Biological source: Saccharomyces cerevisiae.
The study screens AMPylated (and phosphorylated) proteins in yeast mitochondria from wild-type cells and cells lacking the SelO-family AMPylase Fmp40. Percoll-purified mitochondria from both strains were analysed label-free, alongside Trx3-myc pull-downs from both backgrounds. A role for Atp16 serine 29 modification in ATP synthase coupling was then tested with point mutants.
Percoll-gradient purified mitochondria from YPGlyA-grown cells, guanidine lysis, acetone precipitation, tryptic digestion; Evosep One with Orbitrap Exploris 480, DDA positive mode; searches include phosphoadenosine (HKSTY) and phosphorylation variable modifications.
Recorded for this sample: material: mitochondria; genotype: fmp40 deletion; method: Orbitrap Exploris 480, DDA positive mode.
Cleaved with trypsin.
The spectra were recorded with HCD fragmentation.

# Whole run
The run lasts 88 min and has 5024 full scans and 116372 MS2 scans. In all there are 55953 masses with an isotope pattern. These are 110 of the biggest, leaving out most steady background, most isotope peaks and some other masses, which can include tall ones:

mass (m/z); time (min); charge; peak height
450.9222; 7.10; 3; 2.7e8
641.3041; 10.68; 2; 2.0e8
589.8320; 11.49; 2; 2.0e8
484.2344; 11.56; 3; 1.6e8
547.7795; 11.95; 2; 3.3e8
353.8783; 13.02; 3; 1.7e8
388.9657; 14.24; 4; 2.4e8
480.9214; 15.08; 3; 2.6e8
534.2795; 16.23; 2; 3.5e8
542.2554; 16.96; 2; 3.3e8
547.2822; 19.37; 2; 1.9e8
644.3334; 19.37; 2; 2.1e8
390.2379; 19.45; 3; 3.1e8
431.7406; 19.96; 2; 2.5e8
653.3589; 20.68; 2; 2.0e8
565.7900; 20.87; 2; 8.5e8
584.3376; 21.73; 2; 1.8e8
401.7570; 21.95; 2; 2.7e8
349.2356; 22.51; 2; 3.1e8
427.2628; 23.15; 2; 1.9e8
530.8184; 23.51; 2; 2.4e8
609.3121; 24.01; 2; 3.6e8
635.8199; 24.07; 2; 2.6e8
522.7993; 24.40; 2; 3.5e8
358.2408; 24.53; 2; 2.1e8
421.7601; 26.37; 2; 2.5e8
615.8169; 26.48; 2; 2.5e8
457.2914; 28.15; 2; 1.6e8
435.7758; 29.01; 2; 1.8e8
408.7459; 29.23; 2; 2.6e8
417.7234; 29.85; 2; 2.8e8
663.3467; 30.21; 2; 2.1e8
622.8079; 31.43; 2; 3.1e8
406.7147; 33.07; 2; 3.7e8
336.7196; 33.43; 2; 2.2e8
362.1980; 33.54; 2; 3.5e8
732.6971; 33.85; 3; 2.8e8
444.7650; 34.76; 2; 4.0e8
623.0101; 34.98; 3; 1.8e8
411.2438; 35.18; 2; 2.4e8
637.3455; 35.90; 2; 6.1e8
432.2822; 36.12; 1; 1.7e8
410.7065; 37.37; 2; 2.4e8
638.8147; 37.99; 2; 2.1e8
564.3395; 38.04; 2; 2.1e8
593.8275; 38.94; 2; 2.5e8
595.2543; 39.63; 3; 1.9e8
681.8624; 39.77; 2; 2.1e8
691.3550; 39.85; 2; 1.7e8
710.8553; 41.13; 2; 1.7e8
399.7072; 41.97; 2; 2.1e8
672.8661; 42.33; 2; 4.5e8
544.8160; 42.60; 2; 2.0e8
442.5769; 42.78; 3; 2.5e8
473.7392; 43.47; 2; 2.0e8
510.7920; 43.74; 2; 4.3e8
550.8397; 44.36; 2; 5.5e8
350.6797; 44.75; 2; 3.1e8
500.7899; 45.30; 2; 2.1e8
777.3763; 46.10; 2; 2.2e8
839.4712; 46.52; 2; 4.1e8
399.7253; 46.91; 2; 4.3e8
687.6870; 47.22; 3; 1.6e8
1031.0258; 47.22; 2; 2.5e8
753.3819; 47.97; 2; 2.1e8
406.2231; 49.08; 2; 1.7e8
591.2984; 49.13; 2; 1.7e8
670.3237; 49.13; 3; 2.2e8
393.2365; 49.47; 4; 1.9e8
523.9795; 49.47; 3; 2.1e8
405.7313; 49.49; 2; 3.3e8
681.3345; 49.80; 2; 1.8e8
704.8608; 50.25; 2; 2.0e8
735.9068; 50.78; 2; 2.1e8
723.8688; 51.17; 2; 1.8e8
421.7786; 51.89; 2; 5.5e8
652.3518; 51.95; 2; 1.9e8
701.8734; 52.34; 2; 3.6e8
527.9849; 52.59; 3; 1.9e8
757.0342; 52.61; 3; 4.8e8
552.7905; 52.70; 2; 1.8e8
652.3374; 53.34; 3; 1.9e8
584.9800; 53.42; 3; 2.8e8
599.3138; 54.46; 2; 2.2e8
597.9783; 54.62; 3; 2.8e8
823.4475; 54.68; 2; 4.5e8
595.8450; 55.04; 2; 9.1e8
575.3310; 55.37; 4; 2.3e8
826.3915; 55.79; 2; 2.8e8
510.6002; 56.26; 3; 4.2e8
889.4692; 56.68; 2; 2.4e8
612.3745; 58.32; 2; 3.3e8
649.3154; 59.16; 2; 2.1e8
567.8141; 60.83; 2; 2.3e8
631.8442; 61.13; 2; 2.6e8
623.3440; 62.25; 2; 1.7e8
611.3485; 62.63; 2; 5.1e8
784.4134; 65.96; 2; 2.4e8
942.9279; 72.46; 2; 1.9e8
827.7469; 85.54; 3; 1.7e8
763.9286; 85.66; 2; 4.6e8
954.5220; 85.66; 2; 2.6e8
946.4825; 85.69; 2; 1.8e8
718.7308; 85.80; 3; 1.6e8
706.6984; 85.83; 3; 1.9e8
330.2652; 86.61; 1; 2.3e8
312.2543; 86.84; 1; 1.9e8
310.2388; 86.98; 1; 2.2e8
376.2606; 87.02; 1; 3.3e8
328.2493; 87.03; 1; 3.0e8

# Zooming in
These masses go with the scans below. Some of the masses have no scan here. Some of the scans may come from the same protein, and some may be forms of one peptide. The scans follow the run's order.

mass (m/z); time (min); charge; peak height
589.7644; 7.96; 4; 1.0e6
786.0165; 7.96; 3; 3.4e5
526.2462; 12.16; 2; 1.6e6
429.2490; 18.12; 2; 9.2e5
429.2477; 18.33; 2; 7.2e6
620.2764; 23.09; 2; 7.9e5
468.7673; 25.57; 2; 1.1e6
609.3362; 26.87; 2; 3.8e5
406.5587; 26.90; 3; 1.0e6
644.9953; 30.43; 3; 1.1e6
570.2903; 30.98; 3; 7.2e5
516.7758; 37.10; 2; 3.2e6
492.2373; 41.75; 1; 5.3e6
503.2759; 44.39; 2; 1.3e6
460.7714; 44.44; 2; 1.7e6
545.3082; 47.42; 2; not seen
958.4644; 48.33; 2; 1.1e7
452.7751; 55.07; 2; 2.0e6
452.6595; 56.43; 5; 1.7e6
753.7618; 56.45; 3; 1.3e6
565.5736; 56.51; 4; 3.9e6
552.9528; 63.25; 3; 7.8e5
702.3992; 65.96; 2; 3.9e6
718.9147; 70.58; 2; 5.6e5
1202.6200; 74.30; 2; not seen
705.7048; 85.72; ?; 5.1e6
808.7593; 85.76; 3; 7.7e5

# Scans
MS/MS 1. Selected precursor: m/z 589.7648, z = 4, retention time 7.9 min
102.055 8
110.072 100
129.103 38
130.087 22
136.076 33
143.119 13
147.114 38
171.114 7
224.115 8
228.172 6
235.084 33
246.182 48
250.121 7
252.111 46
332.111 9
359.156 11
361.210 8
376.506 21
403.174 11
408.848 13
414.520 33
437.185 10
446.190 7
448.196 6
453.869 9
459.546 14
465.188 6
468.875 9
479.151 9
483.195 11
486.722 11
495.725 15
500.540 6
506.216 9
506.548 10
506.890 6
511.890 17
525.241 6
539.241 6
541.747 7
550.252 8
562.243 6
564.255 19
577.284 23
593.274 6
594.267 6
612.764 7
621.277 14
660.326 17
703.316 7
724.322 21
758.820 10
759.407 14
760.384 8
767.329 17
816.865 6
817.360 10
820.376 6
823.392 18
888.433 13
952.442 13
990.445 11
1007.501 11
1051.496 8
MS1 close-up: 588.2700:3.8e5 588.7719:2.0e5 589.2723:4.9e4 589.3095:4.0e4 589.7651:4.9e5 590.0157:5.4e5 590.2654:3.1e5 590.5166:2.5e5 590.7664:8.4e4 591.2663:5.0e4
Candidates:
- NHGSSPHSSVHNYEVM(+15.99)SEDVK (99%)
Fragment ions: imm(E) at 102.055; imm(H) at 110.072; y1-H2O at 129.103; y1-NH3 at 130.087; imm(Y) at 136.076; y1 at 147.114; a2 at 224.115; y2-H2O at 228.172; b2-NH3 at 235.084; y2 at 246.182; b2 at 252.111; internal-SED at 332.111; b7++ at 359.156; y3 at 361.210; b11+++ at 376.506; b12+++ at 414.520; b9-H2O++ at 437.185; b9++ at 446.190; b5-H2O at 465.188; b13+++ at 468.875; b5 at 483.195; b10-H2O++ at 486.722; b10++ at 495.725; b14+++ at 511.890; b6-H2O at 562.243; b11++ at 564.255; y5 at 577.284; b12-NH3++ at 612.764; b12++ at 621.277; y6-CH4SO at 660.326; y6 at 724.322; b14-NH3++ at 758.820; b14++ at 767.329; b15++ at 816.865; b15++ iso1 at 817.360; y14++ at 820.376; y7 at 823.392; y8-CH4SO at 888.433; y8 at 952.442; b10 at 990.445; y9-CH4SO at 1051.496

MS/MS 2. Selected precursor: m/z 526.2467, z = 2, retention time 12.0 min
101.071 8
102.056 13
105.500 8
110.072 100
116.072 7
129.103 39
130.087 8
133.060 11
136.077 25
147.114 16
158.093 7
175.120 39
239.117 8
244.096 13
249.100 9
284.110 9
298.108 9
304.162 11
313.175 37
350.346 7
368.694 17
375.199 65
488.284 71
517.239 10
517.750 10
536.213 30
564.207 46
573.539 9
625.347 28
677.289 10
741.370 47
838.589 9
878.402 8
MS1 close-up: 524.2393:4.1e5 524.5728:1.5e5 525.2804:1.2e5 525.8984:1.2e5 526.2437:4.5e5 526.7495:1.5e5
Candidates:
- (-17.03)-QADEHLAER (99%)
Fragment ions: imm(Q) at 101.071; imm(E) at 102.056; imm(H) at 110.072; y1-NH3 at 158.093; y1 at 175.120; b3 at 298.108; y2 at 304.162; y5++ at 313.175; y6-H2O++ at 368.694; y3 at 375.199; y4 at 488.284; precursor-H2O++ at 517.239; a5 at 536.213; b5 at 564.207; y5 at 625.347; b6 at 677.289

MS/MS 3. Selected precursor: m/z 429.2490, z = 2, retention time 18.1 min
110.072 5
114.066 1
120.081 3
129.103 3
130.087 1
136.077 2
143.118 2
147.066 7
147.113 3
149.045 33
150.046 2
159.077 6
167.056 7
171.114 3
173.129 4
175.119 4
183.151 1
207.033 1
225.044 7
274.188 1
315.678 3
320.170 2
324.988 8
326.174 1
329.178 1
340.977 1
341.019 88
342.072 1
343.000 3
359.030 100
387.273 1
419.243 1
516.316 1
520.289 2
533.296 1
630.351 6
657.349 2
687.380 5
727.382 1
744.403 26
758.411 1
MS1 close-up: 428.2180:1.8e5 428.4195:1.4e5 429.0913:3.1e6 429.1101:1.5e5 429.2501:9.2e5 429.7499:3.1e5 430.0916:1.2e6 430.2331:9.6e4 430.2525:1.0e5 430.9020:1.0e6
Candidates:
- IGGNELVR (99%)
Fragment ions: a2 at 143.118; b2 at 171.114; y1 at 175.119; y2 at 274.188; y3 at 387.273; y4 at 516.316; y6 at 687.380; y7-NH3 at 727.382; y7 at 744.403

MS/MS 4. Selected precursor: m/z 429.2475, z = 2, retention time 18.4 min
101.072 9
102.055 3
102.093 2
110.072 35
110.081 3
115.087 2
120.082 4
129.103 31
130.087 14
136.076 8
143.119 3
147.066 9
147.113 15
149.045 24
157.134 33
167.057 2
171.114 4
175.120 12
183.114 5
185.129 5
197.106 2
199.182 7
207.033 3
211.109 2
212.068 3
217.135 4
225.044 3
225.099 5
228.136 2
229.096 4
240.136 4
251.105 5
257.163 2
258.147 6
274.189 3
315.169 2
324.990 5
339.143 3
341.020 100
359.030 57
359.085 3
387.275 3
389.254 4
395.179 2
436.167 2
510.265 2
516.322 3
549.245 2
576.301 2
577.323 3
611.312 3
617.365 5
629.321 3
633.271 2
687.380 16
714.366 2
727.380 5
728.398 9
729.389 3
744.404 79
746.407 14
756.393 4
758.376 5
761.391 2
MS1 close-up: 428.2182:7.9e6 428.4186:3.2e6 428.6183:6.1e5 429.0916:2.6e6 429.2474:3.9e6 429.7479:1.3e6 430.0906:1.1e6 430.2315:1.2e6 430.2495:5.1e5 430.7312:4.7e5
Same precursor as scan 3 and at about the same time. The peaks in common include scan 3's b2, y1, y2, y3, y4, y6 and y7.
Candidates:
- IGGNELVR (99%)
Fragment ions: imm(E) at 102.055; a2 at 143.119; b2 at 171.114; y1 at 175.120; b3 at 228.136; internal-GGN at 229.096; y2-NH3 at 257.163; y2 at 274.189; y3 at 387.275; y4 at 516.322; y6 at 687.380; y7-NH3 at 727.380; y7 at 744.404

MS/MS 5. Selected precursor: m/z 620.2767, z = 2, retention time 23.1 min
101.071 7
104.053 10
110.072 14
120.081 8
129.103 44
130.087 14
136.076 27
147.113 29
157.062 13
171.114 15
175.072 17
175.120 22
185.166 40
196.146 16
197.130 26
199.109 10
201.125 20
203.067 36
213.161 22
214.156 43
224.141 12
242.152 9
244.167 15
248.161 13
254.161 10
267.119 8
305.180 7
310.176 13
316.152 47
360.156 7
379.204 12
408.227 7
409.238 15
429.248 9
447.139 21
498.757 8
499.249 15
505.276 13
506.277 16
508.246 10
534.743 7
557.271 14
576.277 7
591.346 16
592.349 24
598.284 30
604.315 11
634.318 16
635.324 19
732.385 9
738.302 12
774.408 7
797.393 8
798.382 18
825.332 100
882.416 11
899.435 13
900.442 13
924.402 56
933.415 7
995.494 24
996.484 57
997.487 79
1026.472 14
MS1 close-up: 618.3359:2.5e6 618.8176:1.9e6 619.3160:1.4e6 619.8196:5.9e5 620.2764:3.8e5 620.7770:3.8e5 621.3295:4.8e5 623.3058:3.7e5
Candidates:
- SDLVSDDEMTK (99%)
Fragment ions: imm(M) at 104.053; y1-H2O at 129.103; y1-NH3 at 130.087; y1 at 147.113; a2 at 175.072; b2 at 203.067; y2 at 248.161; b3 at 316.152; y3 at 379.204; internal-SDDE at 447.139; y4 at 508.246; y6 at 738.302; y7 at 825.332; y8 at 924.402

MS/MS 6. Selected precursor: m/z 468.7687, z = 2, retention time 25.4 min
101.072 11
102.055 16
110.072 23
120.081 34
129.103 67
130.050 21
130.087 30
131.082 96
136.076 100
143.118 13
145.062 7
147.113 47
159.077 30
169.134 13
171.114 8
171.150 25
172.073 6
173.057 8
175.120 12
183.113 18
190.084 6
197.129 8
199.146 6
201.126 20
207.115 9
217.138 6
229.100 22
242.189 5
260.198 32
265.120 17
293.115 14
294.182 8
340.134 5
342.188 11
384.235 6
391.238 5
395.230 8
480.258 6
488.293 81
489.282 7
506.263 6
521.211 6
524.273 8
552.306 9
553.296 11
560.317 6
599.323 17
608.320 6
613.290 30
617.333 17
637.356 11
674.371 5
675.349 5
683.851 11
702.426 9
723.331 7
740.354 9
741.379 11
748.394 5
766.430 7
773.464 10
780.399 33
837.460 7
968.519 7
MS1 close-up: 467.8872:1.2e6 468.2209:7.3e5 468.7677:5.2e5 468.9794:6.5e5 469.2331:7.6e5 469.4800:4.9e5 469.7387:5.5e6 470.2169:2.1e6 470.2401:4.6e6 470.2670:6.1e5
Candidates:
- VAM(+15.99)M(+15.99)LVLK (90%)
Fragment ions: y1-H2O at 129.103; y1-NH3 at 130.087; a2 at 143.118; y1 at 147.113; b2 at 171.114; y2-H2O at 242.189; y2 at 260.198; y6-CH4SO at 702.426; y6 at 766.430; y7-CH4SO at 773.464; y7 at 837.460
Probable second peptide in the scan: SAYEPMIK, charge 2, m/z 469.74; its peaks: b2 at 159.077; y3 at 391.238; y4 at 488.293; y5 at 617.333; y6 at 780.399

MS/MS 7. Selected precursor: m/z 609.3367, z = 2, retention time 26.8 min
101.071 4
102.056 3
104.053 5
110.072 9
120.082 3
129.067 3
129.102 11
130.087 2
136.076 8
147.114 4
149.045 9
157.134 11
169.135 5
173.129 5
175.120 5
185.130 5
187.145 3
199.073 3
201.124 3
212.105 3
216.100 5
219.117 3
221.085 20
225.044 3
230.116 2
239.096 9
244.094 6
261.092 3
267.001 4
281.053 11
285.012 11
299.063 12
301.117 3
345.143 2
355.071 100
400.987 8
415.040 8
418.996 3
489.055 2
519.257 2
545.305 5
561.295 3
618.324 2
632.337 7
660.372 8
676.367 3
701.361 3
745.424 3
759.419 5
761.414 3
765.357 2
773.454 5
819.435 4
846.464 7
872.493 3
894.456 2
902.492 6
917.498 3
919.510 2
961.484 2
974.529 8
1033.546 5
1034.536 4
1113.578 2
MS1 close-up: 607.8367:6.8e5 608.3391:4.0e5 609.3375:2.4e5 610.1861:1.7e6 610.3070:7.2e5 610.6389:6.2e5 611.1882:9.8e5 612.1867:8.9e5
Candidates:
- ALMEIVNDKGK (90%)
Fragment ions: imm(E) at 102.056; imm(M) at 104.053; y1-H2O at 129.102; y1-NH3 at 130.087; y1 at 147.114; a2 at 157.134; b2 at 185.130; y5 at 561.295; y6 at 660.372; y7 at 773.454; y8 at 902.492; y9 at 1033.546
Probable second peptide in the scan: NEGATLITGGER, charge 2, m/z 609.31; its peaks: y1 at 175.120; b2 at 244.094; b3 at 301.117; y5 at 519.257; y6 at 632.337; y7 at 745.424; y10 at 974.529

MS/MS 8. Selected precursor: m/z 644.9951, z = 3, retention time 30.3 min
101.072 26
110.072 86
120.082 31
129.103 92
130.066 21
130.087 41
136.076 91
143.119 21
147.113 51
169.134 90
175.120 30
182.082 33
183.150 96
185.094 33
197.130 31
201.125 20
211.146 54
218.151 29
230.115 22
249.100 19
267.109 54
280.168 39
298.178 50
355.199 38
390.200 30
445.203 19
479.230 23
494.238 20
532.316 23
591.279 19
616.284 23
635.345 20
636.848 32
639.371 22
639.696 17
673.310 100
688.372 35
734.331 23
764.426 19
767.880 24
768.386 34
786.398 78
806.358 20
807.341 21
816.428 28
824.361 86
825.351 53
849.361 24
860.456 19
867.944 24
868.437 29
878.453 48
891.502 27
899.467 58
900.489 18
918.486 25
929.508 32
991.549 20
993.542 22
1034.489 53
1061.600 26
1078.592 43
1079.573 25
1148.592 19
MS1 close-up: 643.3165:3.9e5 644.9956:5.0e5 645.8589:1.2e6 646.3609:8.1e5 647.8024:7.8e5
Candidates:
- HELNTN(+0.98)GGPIIIGHSMGGK (90%)
Fragment ions: imm(H) at 110.072; y1-H2O at 129.103; y1-NH3 at 130.087; y1 at 147.113; b2-H2O at 249.100; b2 at 267.109; y5 at 479.230; b4 at 494.238; y6 at 616.284; y7 at 673.310; y8-H2O at 768.386; y8 at 786.398; b8-NH3 at 807.341; b8 at 824.361; y9 at 899.467; b10 at 1034.489

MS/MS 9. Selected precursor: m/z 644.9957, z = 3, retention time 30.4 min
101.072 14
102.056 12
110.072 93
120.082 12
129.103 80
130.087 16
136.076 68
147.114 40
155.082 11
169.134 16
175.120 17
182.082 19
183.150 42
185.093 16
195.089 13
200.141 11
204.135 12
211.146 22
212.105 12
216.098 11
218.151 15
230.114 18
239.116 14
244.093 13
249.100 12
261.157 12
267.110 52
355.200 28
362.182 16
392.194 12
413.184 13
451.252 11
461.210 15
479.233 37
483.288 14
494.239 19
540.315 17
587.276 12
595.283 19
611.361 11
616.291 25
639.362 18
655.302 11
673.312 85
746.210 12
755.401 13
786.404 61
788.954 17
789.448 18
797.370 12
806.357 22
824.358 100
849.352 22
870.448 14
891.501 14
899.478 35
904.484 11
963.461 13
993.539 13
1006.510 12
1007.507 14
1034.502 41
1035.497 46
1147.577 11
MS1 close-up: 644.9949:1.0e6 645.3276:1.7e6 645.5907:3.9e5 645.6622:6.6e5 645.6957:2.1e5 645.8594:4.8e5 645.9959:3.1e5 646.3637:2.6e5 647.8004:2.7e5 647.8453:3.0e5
The same precursor as scan 8 and at about the same time. Recurring here: that scan's b8, b10, y1, y5, y6, y7, y8 and y9.
Candidates:
- HELNTN(+0.98)GGPIIIGHSMGGK (95%)
Fragment ions: imm(E) at 102.056; imm(H) at 110.072; y1-H2O at 129.103; y1-NH3 at 130.087; y1 at 147.114; internal-GP at 155.082; internal-PI-CO at 183.150; internal-GH at 195.089; y2 at 204.135; internal-PI at 211.146; internal-GGP at 212.105; internal-NT at 216.098; a2 at 239.116; b2-H2O at 249.100; y3 at 261.157; b2 at 267.110; b3-H2O at 362.182; y4 at 392.194; b9++ at 461.210; y5 at 479.233; b4 at 494.239; b5 at 595.283; y6 at 616.291; y7-H2O at 655.302; y7 at 673.312; y8 at 786.404; b8 at 824.358; y9 at 899.478; b10 at 1034.502; b10 iso1 at 1035.497; b11 at 1147.577

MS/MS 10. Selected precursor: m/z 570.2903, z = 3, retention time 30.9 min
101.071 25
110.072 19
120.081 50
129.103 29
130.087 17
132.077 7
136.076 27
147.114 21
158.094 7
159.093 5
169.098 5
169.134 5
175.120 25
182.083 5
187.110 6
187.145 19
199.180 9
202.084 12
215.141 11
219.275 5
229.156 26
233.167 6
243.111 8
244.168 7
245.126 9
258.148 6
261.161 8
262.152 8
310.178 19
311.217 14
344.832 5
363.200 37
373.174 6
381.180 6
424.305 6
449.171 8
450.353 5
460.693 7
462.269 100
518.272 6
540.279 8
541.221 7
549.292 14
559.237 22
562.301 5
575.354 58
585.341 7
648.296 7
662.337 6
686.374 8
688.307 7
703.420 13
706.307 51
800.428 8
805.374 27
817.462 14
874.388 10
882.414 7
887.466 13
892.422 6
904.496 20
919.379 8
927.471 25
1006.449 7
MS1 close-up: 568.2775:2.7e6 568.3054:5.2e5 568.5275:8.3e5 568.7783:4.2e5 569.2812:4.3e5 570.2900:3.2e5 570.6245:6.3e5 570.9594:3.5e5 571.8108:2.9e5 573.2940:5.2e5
Candidates:
- KEDADFVSNQIVTSR (99%)
Fragment ions: imm(Q) at 101.071; imm(F) at 120.081; y1-NH3 at 158.094; internal-VS-H2O at 169.098; y1 at 175.120; internal-VS at 187.110; internal-SN at 202.084; internal-NQ at 243.111; y2-NH3 at 245.126; b2 at 258.148; y2 at 262.152; y3 at 363.200; b3 at 373.174; internal-DADF at 449.171; y4 at 462.269; b5-H2O at 541.221; b5 at 559.237; y5 at 575.354; y6-NH3 at 686.374; b6-H2O at 688.307; y6 at 703.420; b6 at 706.307; y7-NH3 at 800.428; b7 at 805.374; y7 at 817.462; b8-H2O at 874.388; y8-NH3 at 887.466; b8 at 892.422; y8 at 904.496; b9 at 1006.449

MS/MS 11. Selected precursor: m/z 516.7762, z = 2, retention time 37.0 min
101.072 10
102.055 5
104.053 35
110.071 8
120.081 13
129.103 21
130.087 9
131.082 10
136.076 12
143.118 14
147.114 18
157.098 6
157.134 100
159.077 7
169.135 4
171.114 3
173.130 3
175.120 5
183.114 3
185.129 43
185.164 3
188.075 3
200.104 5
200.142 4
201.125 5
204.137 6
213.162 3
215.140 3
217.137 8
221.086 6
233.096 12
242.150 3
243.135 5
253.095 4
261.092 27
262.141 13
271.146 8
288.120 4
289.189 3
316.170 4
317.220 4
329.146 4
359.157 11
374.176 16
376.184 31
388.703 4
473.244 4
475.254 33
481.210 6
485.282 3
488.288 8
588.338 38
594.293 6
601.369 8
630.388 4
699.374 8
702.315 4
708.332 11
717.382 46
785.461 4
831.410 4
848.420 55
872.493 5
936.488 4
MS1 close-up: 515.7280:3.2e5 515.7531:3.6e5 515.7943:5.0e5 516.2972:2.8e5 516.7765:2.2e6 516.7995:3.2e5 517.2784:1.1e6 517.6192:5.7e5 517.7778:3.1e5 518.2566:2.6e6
Relative to scan 7, the neutral mass is about 185.12 Da lighter. The peaks in common include scan 7's b2 and y1. Moved by the same mass: scan 7's y5 to 376.184 (y3 here), y6 to 475.254 (y4 here), y7 to 588.338 (y5 here), y8 to 717.382 (y6 here), y9 to 848.420 (y7 here).
Candidates:
- ALMEIVNDK (99%)
Fragment ions: imm(E) at 102.055; imm(M) at 104.053; y1-H2O at 129.103; y1-NH3 at 130.087; y1 at 147.114; a2 at 157.134; b2 at 185.129; internal-IV-CO at 185.164; internal-IV at 213.162; internal-EI-CO at 215.140; internal-ME-CO at 233.096; internal-EI at 243.135; internal-ME at 261.092; y2 at 262.141; b3 at 316.170; internal-VND at 329.146; y3-NH3 at 359.157; internal-LME at 374.176; y3 at 376.184; internal-MEIV at 473.244; y4 at 475.254; y5 at 588.338; y6-H2O at 699.374; y6 at 717.382; y7 at 848.420
Probable second peptide in the scan: IDHDLNLQLAQAAK, charge 3, m/z 517.28; its peaks: y3 at 289.189; b4 at 481.210; y5 at 488.288; b5 at 594.293; y6 at 601.369; b6 at 708.332

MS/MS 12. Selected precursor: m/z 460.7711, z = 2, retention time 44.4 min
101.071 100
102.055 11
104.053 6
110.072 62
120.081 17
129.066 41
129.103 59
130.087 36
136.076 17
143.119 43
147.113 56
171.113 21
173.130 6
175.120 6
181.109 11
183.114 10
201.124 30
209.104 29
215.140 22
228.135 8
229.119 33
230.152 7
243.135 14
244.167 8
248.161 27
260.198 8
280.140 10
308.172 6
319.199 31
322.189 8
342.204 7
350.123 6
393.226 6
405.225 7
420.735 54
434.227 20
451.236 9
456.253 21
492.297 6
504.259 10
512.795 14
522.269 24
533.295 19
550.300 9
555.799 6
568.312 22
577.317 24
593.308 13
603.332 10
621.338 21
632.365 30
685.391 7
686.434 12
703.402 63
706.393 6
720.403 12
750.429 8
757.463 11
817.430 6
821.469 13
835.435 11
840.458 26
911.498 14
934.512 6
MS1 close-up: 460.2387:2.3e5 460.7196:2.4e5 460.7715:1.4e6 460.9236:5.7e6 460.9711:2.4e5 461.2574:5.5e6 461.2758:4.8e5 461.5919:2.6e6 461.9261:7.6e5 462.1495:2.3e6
Relative to scan 6, the neutral mass is about 16.00 Da lighter. The peaks in common include scan 6's b2, y1 and y2. Shifted by that mass: that scan's y6 to 750.429, y7 to 821.469.
Candidates:
- VAMM(+15.99)LVLK (55%)
- VAM(+15.99)MLVLK (35%)
The site of the modification is ambiguous.
Fragment ions for the first candidate: imm(M) at 104.053; y1-H2O at 129.103; y1-NH3 at 130.087; a2 at 143.119; y1 at 147.113; b2 at 171.113; y2 at 260.198; y6-CH4SO at 686.434; y6 at 750.429; y7-CH4SO at 757.463; y7 at 821.469
Probable second peptide in the scan: GAVELAHAVVDATK, charge 3, m/z 460.92; its peaks: b2 at 129.066; b3 at 228.135; y2 at 248.161; y3 at 319.199; y4 at 434.227; y5 at 533.295; y6 at 632.365; y7 at 703.402; y8 at 840.458; y9 at 911.498

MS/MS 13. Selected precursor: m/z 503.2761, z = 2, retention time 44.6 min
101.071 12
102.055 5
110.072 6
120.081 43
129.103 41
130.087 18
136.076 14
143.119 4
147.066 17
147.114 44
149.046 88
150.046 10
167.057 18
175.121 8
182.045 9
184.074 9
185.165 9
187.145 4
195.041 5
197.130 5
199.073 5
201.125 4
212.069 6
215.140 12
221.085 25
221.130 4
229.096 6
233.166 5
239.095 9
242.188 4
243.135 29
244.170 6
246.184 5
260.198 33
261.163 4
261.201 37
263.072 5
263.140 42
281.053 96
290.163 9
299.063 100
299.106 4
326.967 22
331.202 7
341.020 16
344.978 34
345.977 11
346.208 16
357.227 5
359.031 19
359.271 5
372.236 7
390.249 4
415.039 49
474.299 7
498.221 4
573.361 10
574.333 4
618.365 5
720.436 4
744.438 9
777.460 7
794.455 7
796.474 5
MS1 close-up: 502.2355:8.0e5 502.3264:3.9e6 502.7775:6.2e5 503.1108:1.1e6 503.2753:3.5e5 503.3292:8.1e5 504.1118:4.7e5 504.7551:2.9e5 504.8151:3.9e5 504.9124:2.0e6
Candidates:
- NNGFVDLVK (90%)
Fragment ions: imm(F) at 120.081; y1-H2O at 129.103; y1-NH3 at 130.087; y1 at 147.114; b2-NH3 at 212.069; b2 at 229.096; y2 at 246.184; y3 at 359.271; y4 at 474.299; y5 at 573.361; y6 at 720.436; y7 at 777.460

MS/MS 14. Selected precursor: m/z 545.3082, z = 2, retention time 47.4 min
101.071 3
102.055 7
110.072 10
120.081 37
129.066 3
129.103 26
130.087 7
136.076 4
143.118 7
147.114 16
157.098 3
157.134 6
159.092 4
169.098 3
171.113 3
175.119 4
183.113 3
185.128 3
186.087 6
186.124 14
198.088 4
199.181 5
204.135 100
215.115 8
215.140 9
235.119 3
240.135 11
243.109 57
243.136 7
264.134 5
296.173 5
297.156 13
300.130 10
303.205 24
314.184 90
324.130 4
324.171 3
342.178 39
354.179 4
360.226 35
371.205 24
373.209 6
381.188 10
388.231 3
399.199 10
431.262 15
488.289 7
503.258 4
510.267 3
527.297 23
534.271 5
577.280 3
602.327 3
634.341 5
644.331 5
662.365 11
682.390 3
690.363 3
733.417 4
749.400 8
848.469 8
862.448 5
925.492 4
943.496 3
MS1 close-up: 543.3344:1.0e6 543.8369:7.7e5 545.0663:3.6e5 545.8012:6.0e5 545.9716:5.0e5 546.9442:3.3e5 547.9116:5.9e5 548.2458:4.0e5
Candidates: unassigned

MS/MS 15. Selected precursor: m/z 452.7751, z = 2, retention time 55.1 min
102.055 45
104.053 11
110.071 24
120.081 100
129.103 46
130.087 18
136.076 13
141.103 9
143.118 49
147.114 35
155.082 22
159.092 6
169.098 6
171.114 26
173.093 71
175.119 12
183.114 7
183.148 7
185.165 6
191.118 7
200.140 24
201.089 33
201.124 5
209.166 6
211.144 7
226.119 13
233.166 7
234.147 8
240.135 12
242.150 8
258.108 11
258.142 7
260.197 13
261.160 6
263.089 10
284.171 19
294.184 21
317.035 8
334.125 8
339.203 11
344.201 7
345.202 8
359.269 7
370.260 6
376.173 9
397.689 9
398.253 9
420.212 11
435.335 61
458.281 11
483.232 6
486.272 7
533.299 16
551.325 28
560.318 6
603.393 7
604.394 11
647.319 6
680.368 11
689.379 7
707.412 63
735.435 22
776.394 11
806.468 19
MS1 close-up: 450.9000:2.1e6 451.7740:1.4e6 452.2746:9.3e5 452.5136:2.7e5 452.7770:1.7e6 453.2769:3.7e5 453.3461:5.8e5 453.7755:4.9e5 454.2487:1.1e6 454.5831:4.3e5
Compared with scan 6, this peptide measures about 31.99 Da lighter. Shared peaks include scan 6's b2, y1 and y2.
Candidates:
- VAMMLVLK (90%)
Fragment ions: imm(M) at 104.053; y1-H2O at 129.103; y1-NH3 at 130.087; a2 at 143.118; y1 at 147.114; b2 at 171.114; y2 at 260.197; y3 at 359.269; y5 at 603.393

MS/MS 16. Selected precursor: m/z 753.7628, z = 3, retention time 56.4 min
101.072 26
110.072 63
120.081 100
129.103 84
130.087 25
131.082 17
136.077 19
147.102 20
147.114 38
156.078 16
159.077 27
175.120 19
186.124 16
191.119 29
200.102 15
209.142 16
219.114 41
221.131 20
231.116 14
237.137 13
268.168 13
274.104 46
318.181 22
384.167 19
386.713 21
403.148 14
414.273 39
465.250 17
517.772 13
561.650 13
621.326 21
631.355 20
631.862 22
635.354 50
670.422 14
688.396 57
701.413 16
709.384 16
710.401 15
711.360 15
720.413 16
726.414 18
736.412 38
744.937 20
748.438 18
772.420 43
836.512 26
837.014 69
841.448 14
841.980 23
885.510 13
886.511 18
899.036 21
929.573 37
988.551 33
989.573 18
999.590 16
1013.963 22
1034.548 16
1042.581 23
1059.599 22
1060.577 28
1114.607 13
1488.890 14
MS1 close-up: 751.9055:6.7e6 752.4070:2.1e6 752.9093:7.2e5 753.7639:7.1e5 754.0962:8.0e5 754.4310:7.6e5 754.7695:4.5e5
Candidates:
- TGDEGKPRPPIIILHGLFGNK (99%)
Fragment ions: imm(H) at 110.072; imm(F) at 120.081; y1-H2O at 129.103; y1-NH3 at 130.087; y2++ at 131.082; y1 at 147.114; b2 at 159.077; b3 at 274.104; y3 at 318.181; y7++ at 386.713; b4 at 403.148; y4 at 465.250; b12++ at 631.355; b12++ iso1 at 631.862; y6 at 635.354; y13-NH3++ at 701.413; y7 at 772.420; y15++ at 836.512; y8 at 885.510; y19-NH3++ at 1042.581

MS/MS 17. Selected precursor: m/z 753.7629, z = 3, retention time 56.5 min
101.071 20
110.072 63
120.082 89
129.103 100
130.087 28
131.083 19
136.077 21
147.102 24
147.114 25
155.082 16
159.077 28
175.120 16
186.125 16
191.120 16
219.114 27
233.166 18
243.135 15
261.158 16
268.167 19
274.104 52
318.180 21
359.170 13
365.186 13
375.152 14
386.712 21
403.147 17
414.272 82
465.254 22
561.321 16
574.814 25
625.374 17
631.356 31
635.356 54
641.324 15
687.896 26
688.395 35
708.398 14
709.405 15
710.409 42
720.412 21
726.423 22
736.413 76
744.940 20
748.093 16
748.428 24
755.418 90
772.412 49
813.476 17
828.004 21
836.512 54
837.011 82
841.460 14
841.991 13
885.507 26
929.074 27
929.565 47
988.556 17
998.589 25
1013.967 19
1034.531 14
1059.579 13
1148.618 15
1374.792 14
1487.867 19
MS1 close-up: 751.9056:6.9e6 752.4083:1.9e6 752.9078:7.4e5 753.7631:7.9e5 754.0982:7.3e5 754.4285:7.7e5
The same precursor as scan 16 and at about the same time. The peaks in common include scan 16's y2++, y3, y4, y6, y7, y7++, y8 and y15++.
Candidates:
- TGDEGKPRPPIIILHGLFGNK (99%)
Fragment ions: imm(H) at 110.072; imm(F) at 120.082; y1-H2O at 129.103; y1-NH3 at 130.087; y2++ at 131.083; y1 at 147.114; b2 at 159.077; internal-GK at 186.125; y2 at 261.158; b3 at 274.104; y3 at 318.180; a4 at 375.152; y7++ at 386.712; b4 at 403.147; y4 at 465.254; b11++ at 574.814; b12++ at 631.356; y6 at 635.356; b13++ at 687.896; b13++ iso1 at 688.395; precursor-NH3+++ at 748.093; precursor-NH3+++ iso1 at 748.428; y7 at 772.412; y15-NH3++ at 828.004; y15++ at 836.512; y15++ iso1 at 837.011; y8 at 885.507; y17++ at 929.074; y9 at 998.589; b11 at 1148.618; b13 at 1374.792; b14 at 1487.867

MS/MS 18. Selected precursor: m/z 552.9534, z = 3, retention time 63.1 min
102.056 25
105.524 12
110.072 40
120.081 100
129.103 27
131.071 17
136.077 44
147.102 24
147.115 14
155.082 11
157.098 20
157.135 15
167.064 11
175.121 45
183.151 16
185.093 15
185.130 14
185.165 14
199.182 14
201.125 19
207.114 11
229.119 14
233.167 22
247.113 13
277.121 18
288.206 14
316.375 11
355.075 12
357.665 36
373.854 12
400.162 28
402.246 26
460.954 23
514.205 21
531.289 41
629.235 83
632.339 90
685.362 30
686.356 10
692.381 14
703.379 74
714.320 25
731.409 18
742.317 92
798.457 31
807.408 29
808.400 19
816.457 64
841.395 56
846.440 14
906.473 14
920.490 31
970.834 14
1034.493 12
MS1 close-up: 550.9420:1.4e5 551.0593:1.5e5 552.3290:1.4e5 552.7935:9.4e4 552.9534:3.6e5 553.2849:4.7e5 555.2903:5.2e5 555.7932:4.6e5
Candidates:
- DFHNDIVLATENLR (99%)
Fragment ions: imm(E) at 102.056; imm(H) at 110.072; imm(F) at 120.081; internal-LA-CO at 157.135; y1 at 175.121; internal-LA at 185.130; internal-DI-CO at 201.125; internal-DI at 229.119; y2 at 288.206; b3 at 400.162; y3 at 402.246; b4 at 514.205; y4 at 531.289; b5 at 629.235; y5 at 632.339; y6-H2O at 685.362; y6-NH3 at 686.356; y6 at 703.379; a6 at 714.320; b6 at 742.317; y7-H2O at 798.457; y7 at 816.457; b7 at 841.395

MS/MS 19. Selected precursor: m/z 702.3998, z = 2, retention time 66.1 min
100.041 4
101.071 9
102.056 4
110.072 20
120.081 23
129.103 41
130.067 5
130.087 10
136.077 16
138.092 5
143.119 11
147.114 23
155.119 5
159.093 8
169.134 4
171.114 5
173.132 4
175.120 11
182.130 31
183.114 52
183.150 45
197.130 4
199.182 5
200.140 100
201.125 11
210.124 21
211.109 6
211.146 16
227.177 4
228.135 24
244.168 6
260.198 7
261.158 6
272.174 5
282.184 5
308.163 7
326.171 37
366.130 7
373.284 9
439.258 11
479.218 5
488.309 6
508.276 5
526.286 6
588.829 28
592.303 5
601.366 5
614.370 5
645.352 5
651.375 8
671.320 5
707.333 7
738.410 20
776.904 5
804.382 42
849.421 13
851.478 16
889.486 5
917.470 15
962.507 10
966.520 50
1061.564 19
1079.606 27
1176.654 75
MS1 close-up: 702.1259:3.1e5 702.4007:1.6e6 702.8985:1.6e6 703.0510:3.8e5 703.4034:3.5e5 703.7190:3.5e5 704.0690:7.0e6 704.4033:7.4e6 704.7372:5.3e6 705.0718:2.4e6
Candidates:
- QVPLDLSYDIIK (99%)
Fragment ions: a1 at 101.071; y1-H2O at 129.103; y1-NH3 at 130.087; imm(Y) at 136.077; y1 at 147.114; internal-VP-CO at 169.134; internal-LS-H2O at 183.114; internal-PL-CO at 183.150; internal-VP at 197.130; internal-II-CO at 199.182; a2 at 200.140; internal-LS at 201.125; b2-H2O at 210.124; b2-NH3 at 211.109; internal-PL at 211.146; internal-II at 227.177; b2 at 228.135; y2 at 260.198; b3-NH3 at 308.163; internal-PLD at 326.171; internal-SYD at 366.130; y3 at 373.284; internal-PLDL at 439.258; internal-DLSY at 479.218; y4 at 488.309; y10++ at 588.829; y5 at 651.375; y6 at 738.410; y8 at 966.520; y9 at 1079.606; y10 at 1176.654

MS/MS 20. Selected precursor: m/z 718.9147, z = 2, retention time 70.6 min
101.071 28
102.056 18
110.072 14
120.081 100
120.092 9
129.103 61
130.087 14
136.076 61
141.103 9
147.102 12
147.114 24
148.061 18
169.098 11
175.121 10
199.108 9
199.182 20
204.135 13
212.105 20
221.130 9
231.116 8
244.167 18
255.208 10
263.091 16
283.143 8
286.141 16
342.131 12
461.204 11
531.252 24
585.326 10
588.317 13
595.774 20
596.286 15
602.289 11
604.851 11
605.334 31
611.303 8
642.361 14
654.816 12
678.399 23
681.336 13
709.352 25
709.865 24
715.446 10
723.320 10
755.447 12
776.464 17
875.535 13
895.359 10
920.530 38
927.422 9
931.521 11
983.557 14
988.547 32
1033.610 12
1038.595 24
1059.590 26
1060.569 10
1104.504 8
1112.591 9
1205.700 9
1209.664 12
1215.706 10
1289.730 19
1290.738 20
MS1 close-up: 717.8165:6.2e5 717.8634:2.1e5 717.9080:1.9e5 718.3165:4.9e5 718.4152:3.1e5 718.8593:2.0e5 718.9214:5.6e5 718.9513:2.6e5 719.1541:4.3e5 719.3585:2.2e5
Candidates:
- LLPEDILAHLSSK isolated at M+1 (99%)
Fragment ions: imm(E) at 102.056; imm(H) at 110.072; y1-H2O at 129.103; y1-NH3 at 130.087; y1 at 147.114; a2 at 199.182; y11++ at 605.334; y6 at 642.361; y7 at 755.447; b7-H2O at 776.464; y9 at 983.557; y10 at 1112.591; y11 at 1209.664; b12 at 1289.730; b12 iso1 at 1290.738

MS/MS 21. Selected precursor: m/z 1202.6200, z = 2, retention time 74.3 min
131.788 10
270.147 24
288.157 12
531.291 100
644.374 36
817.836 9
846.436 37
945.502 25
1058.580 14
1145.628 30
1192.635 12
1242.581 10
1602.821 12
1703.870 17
Candidates:
- SSLVNSLTNDDISIVSDIPGTTR (90%)
Fragment ions: b3-H2O at 270.147; b3 at 288.157; y5 at 531.291; y6 at 644.374; y8 at 846.436; y9 at 945.502; y10 at 1058.580; y11 at 1145.628; b12-NH3 at 1242.581; y15 at 1602.821; y16 at 1703.870

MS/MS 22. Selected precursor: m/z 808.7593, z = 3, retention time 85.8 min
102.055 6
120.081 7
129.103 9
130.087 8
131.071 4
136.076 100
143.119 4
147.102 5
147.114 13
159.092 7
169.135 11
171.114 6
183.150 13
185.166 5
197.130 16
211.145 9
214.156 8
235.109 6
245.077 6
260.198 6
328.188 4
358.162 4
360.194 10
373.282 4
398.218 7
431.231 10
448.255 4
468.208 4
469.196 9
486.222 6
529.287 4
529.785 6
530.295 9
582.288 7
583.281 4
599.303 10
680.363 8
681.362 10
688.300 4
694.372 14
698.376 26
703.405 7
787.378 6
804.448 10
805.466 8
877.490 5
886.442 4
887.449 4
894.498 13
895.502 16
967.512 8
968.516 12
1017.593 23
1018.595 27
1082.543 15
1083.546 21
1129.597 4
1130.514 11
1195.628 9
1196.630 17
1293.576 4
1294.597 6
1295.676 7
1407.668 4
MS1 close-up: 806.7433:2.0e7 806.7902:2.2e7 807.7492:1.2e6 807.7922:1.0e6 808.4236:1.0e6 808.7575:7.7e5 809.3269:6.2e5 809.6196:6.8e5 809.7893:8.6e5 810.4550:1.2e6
Candidates:
- ATQSHYVVDEYLPIIGAFFPR isolated at M+1 (85%)
Fragment ions: imm(E) at 102.055; imm(F) at 120.081; imm(Y) at 136.076; b6 at 688.300; y6 at 694.372; b7 at 787.378; b8 at 886.442; b8 iso1 at 887.449; y9 at 1017.593; y9 iso1 at 1018.595; b10 at 1130.514; b11 at 1293.576

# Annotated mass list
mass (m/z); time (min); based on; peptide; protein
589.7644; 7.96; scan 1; NHGSSPHSSVHNYEVM(+15.99)SEDVK; IMO32
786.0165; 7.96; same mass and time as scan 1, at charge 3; NHGSSPHSSVHNYEVM(+15.99)SEDVK; IMO32
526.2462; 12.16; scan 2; (-17.03)-QADEHLAER; IMO32
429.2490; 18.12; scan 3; IGGNELVR; IMO32
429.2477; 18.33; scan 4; IGGNELVR; IMO32
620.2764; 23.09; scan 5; SDLVSDDEMTK; MSS1
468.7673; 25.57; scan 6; VAM(+15.99)M(+15.99)LVLK; IMO32
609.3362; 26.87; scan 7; ALMEIVNDKGK; IMO32
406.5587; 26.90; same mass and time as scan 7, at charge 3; ALMEIVNDKGK; IMO32
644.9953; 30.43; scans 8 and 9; HELNTN(+0.98)GGPIIIGHSMGGK; IMO32
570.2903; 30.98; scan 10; KEDADFVSNQIVTSR; RRG9
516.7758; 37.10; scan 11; ALMEIVNDK; IMO32
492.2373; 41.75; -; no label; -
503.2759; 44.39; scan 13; NNGFVDLVK; TIM18
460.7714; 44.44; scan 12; VAMM(+15.99)LVLK (site uncertain); IMO32
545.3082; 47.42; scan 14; no label; -
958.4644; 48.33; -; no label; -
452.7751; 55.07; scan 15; VAMMLVLK; IMO32
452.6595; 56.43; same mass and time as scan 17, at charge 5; TGDEGKPRPPIIILHGLFGNK; IMO32
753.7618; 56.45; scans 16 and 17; TGDEGKPRPPIIILHGLFGNK; IMO32
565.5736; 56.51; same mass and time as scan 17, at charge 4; TGDEGKPRPPIIILHGLFGNK; IMO32
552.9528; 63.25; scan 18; DFHNDIVLATENLR; MSS1
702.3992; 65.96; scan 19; QVPLDLSYDIIK; IMO32
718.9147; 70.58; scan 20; LLPEDILAHLSSK isolated at M+1; MSS1
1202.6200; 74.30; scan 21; SSLVNSLTNDDISIVSDIPGTTR; MSS1
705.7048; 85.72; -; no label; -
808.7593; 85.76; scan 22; ATQSHYVVDEYLPIIGAFFPR isolated at M+1; IMO32

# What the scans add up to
- Scans 1, 2, 3, 4, 6, 7, 8, 9, 11, 12, 15, 16, 17, 19 and 22: 10 peptides of Probable alcohol acetyltransferase (IMO32, P53219). These scans cover residues 50-61, 67-87, 112-132, 138-164, 194-204, 211-227 and 289-309 of its 342 residues.
- Scans 5, 18, 20 and 21: 4 peptides of tRNA modification GTPase MSS1, mitochondrial (MSS1, P32559). These scans cover residues 288-310, 370-382, 396-406 and 482-495 of its 526 residues.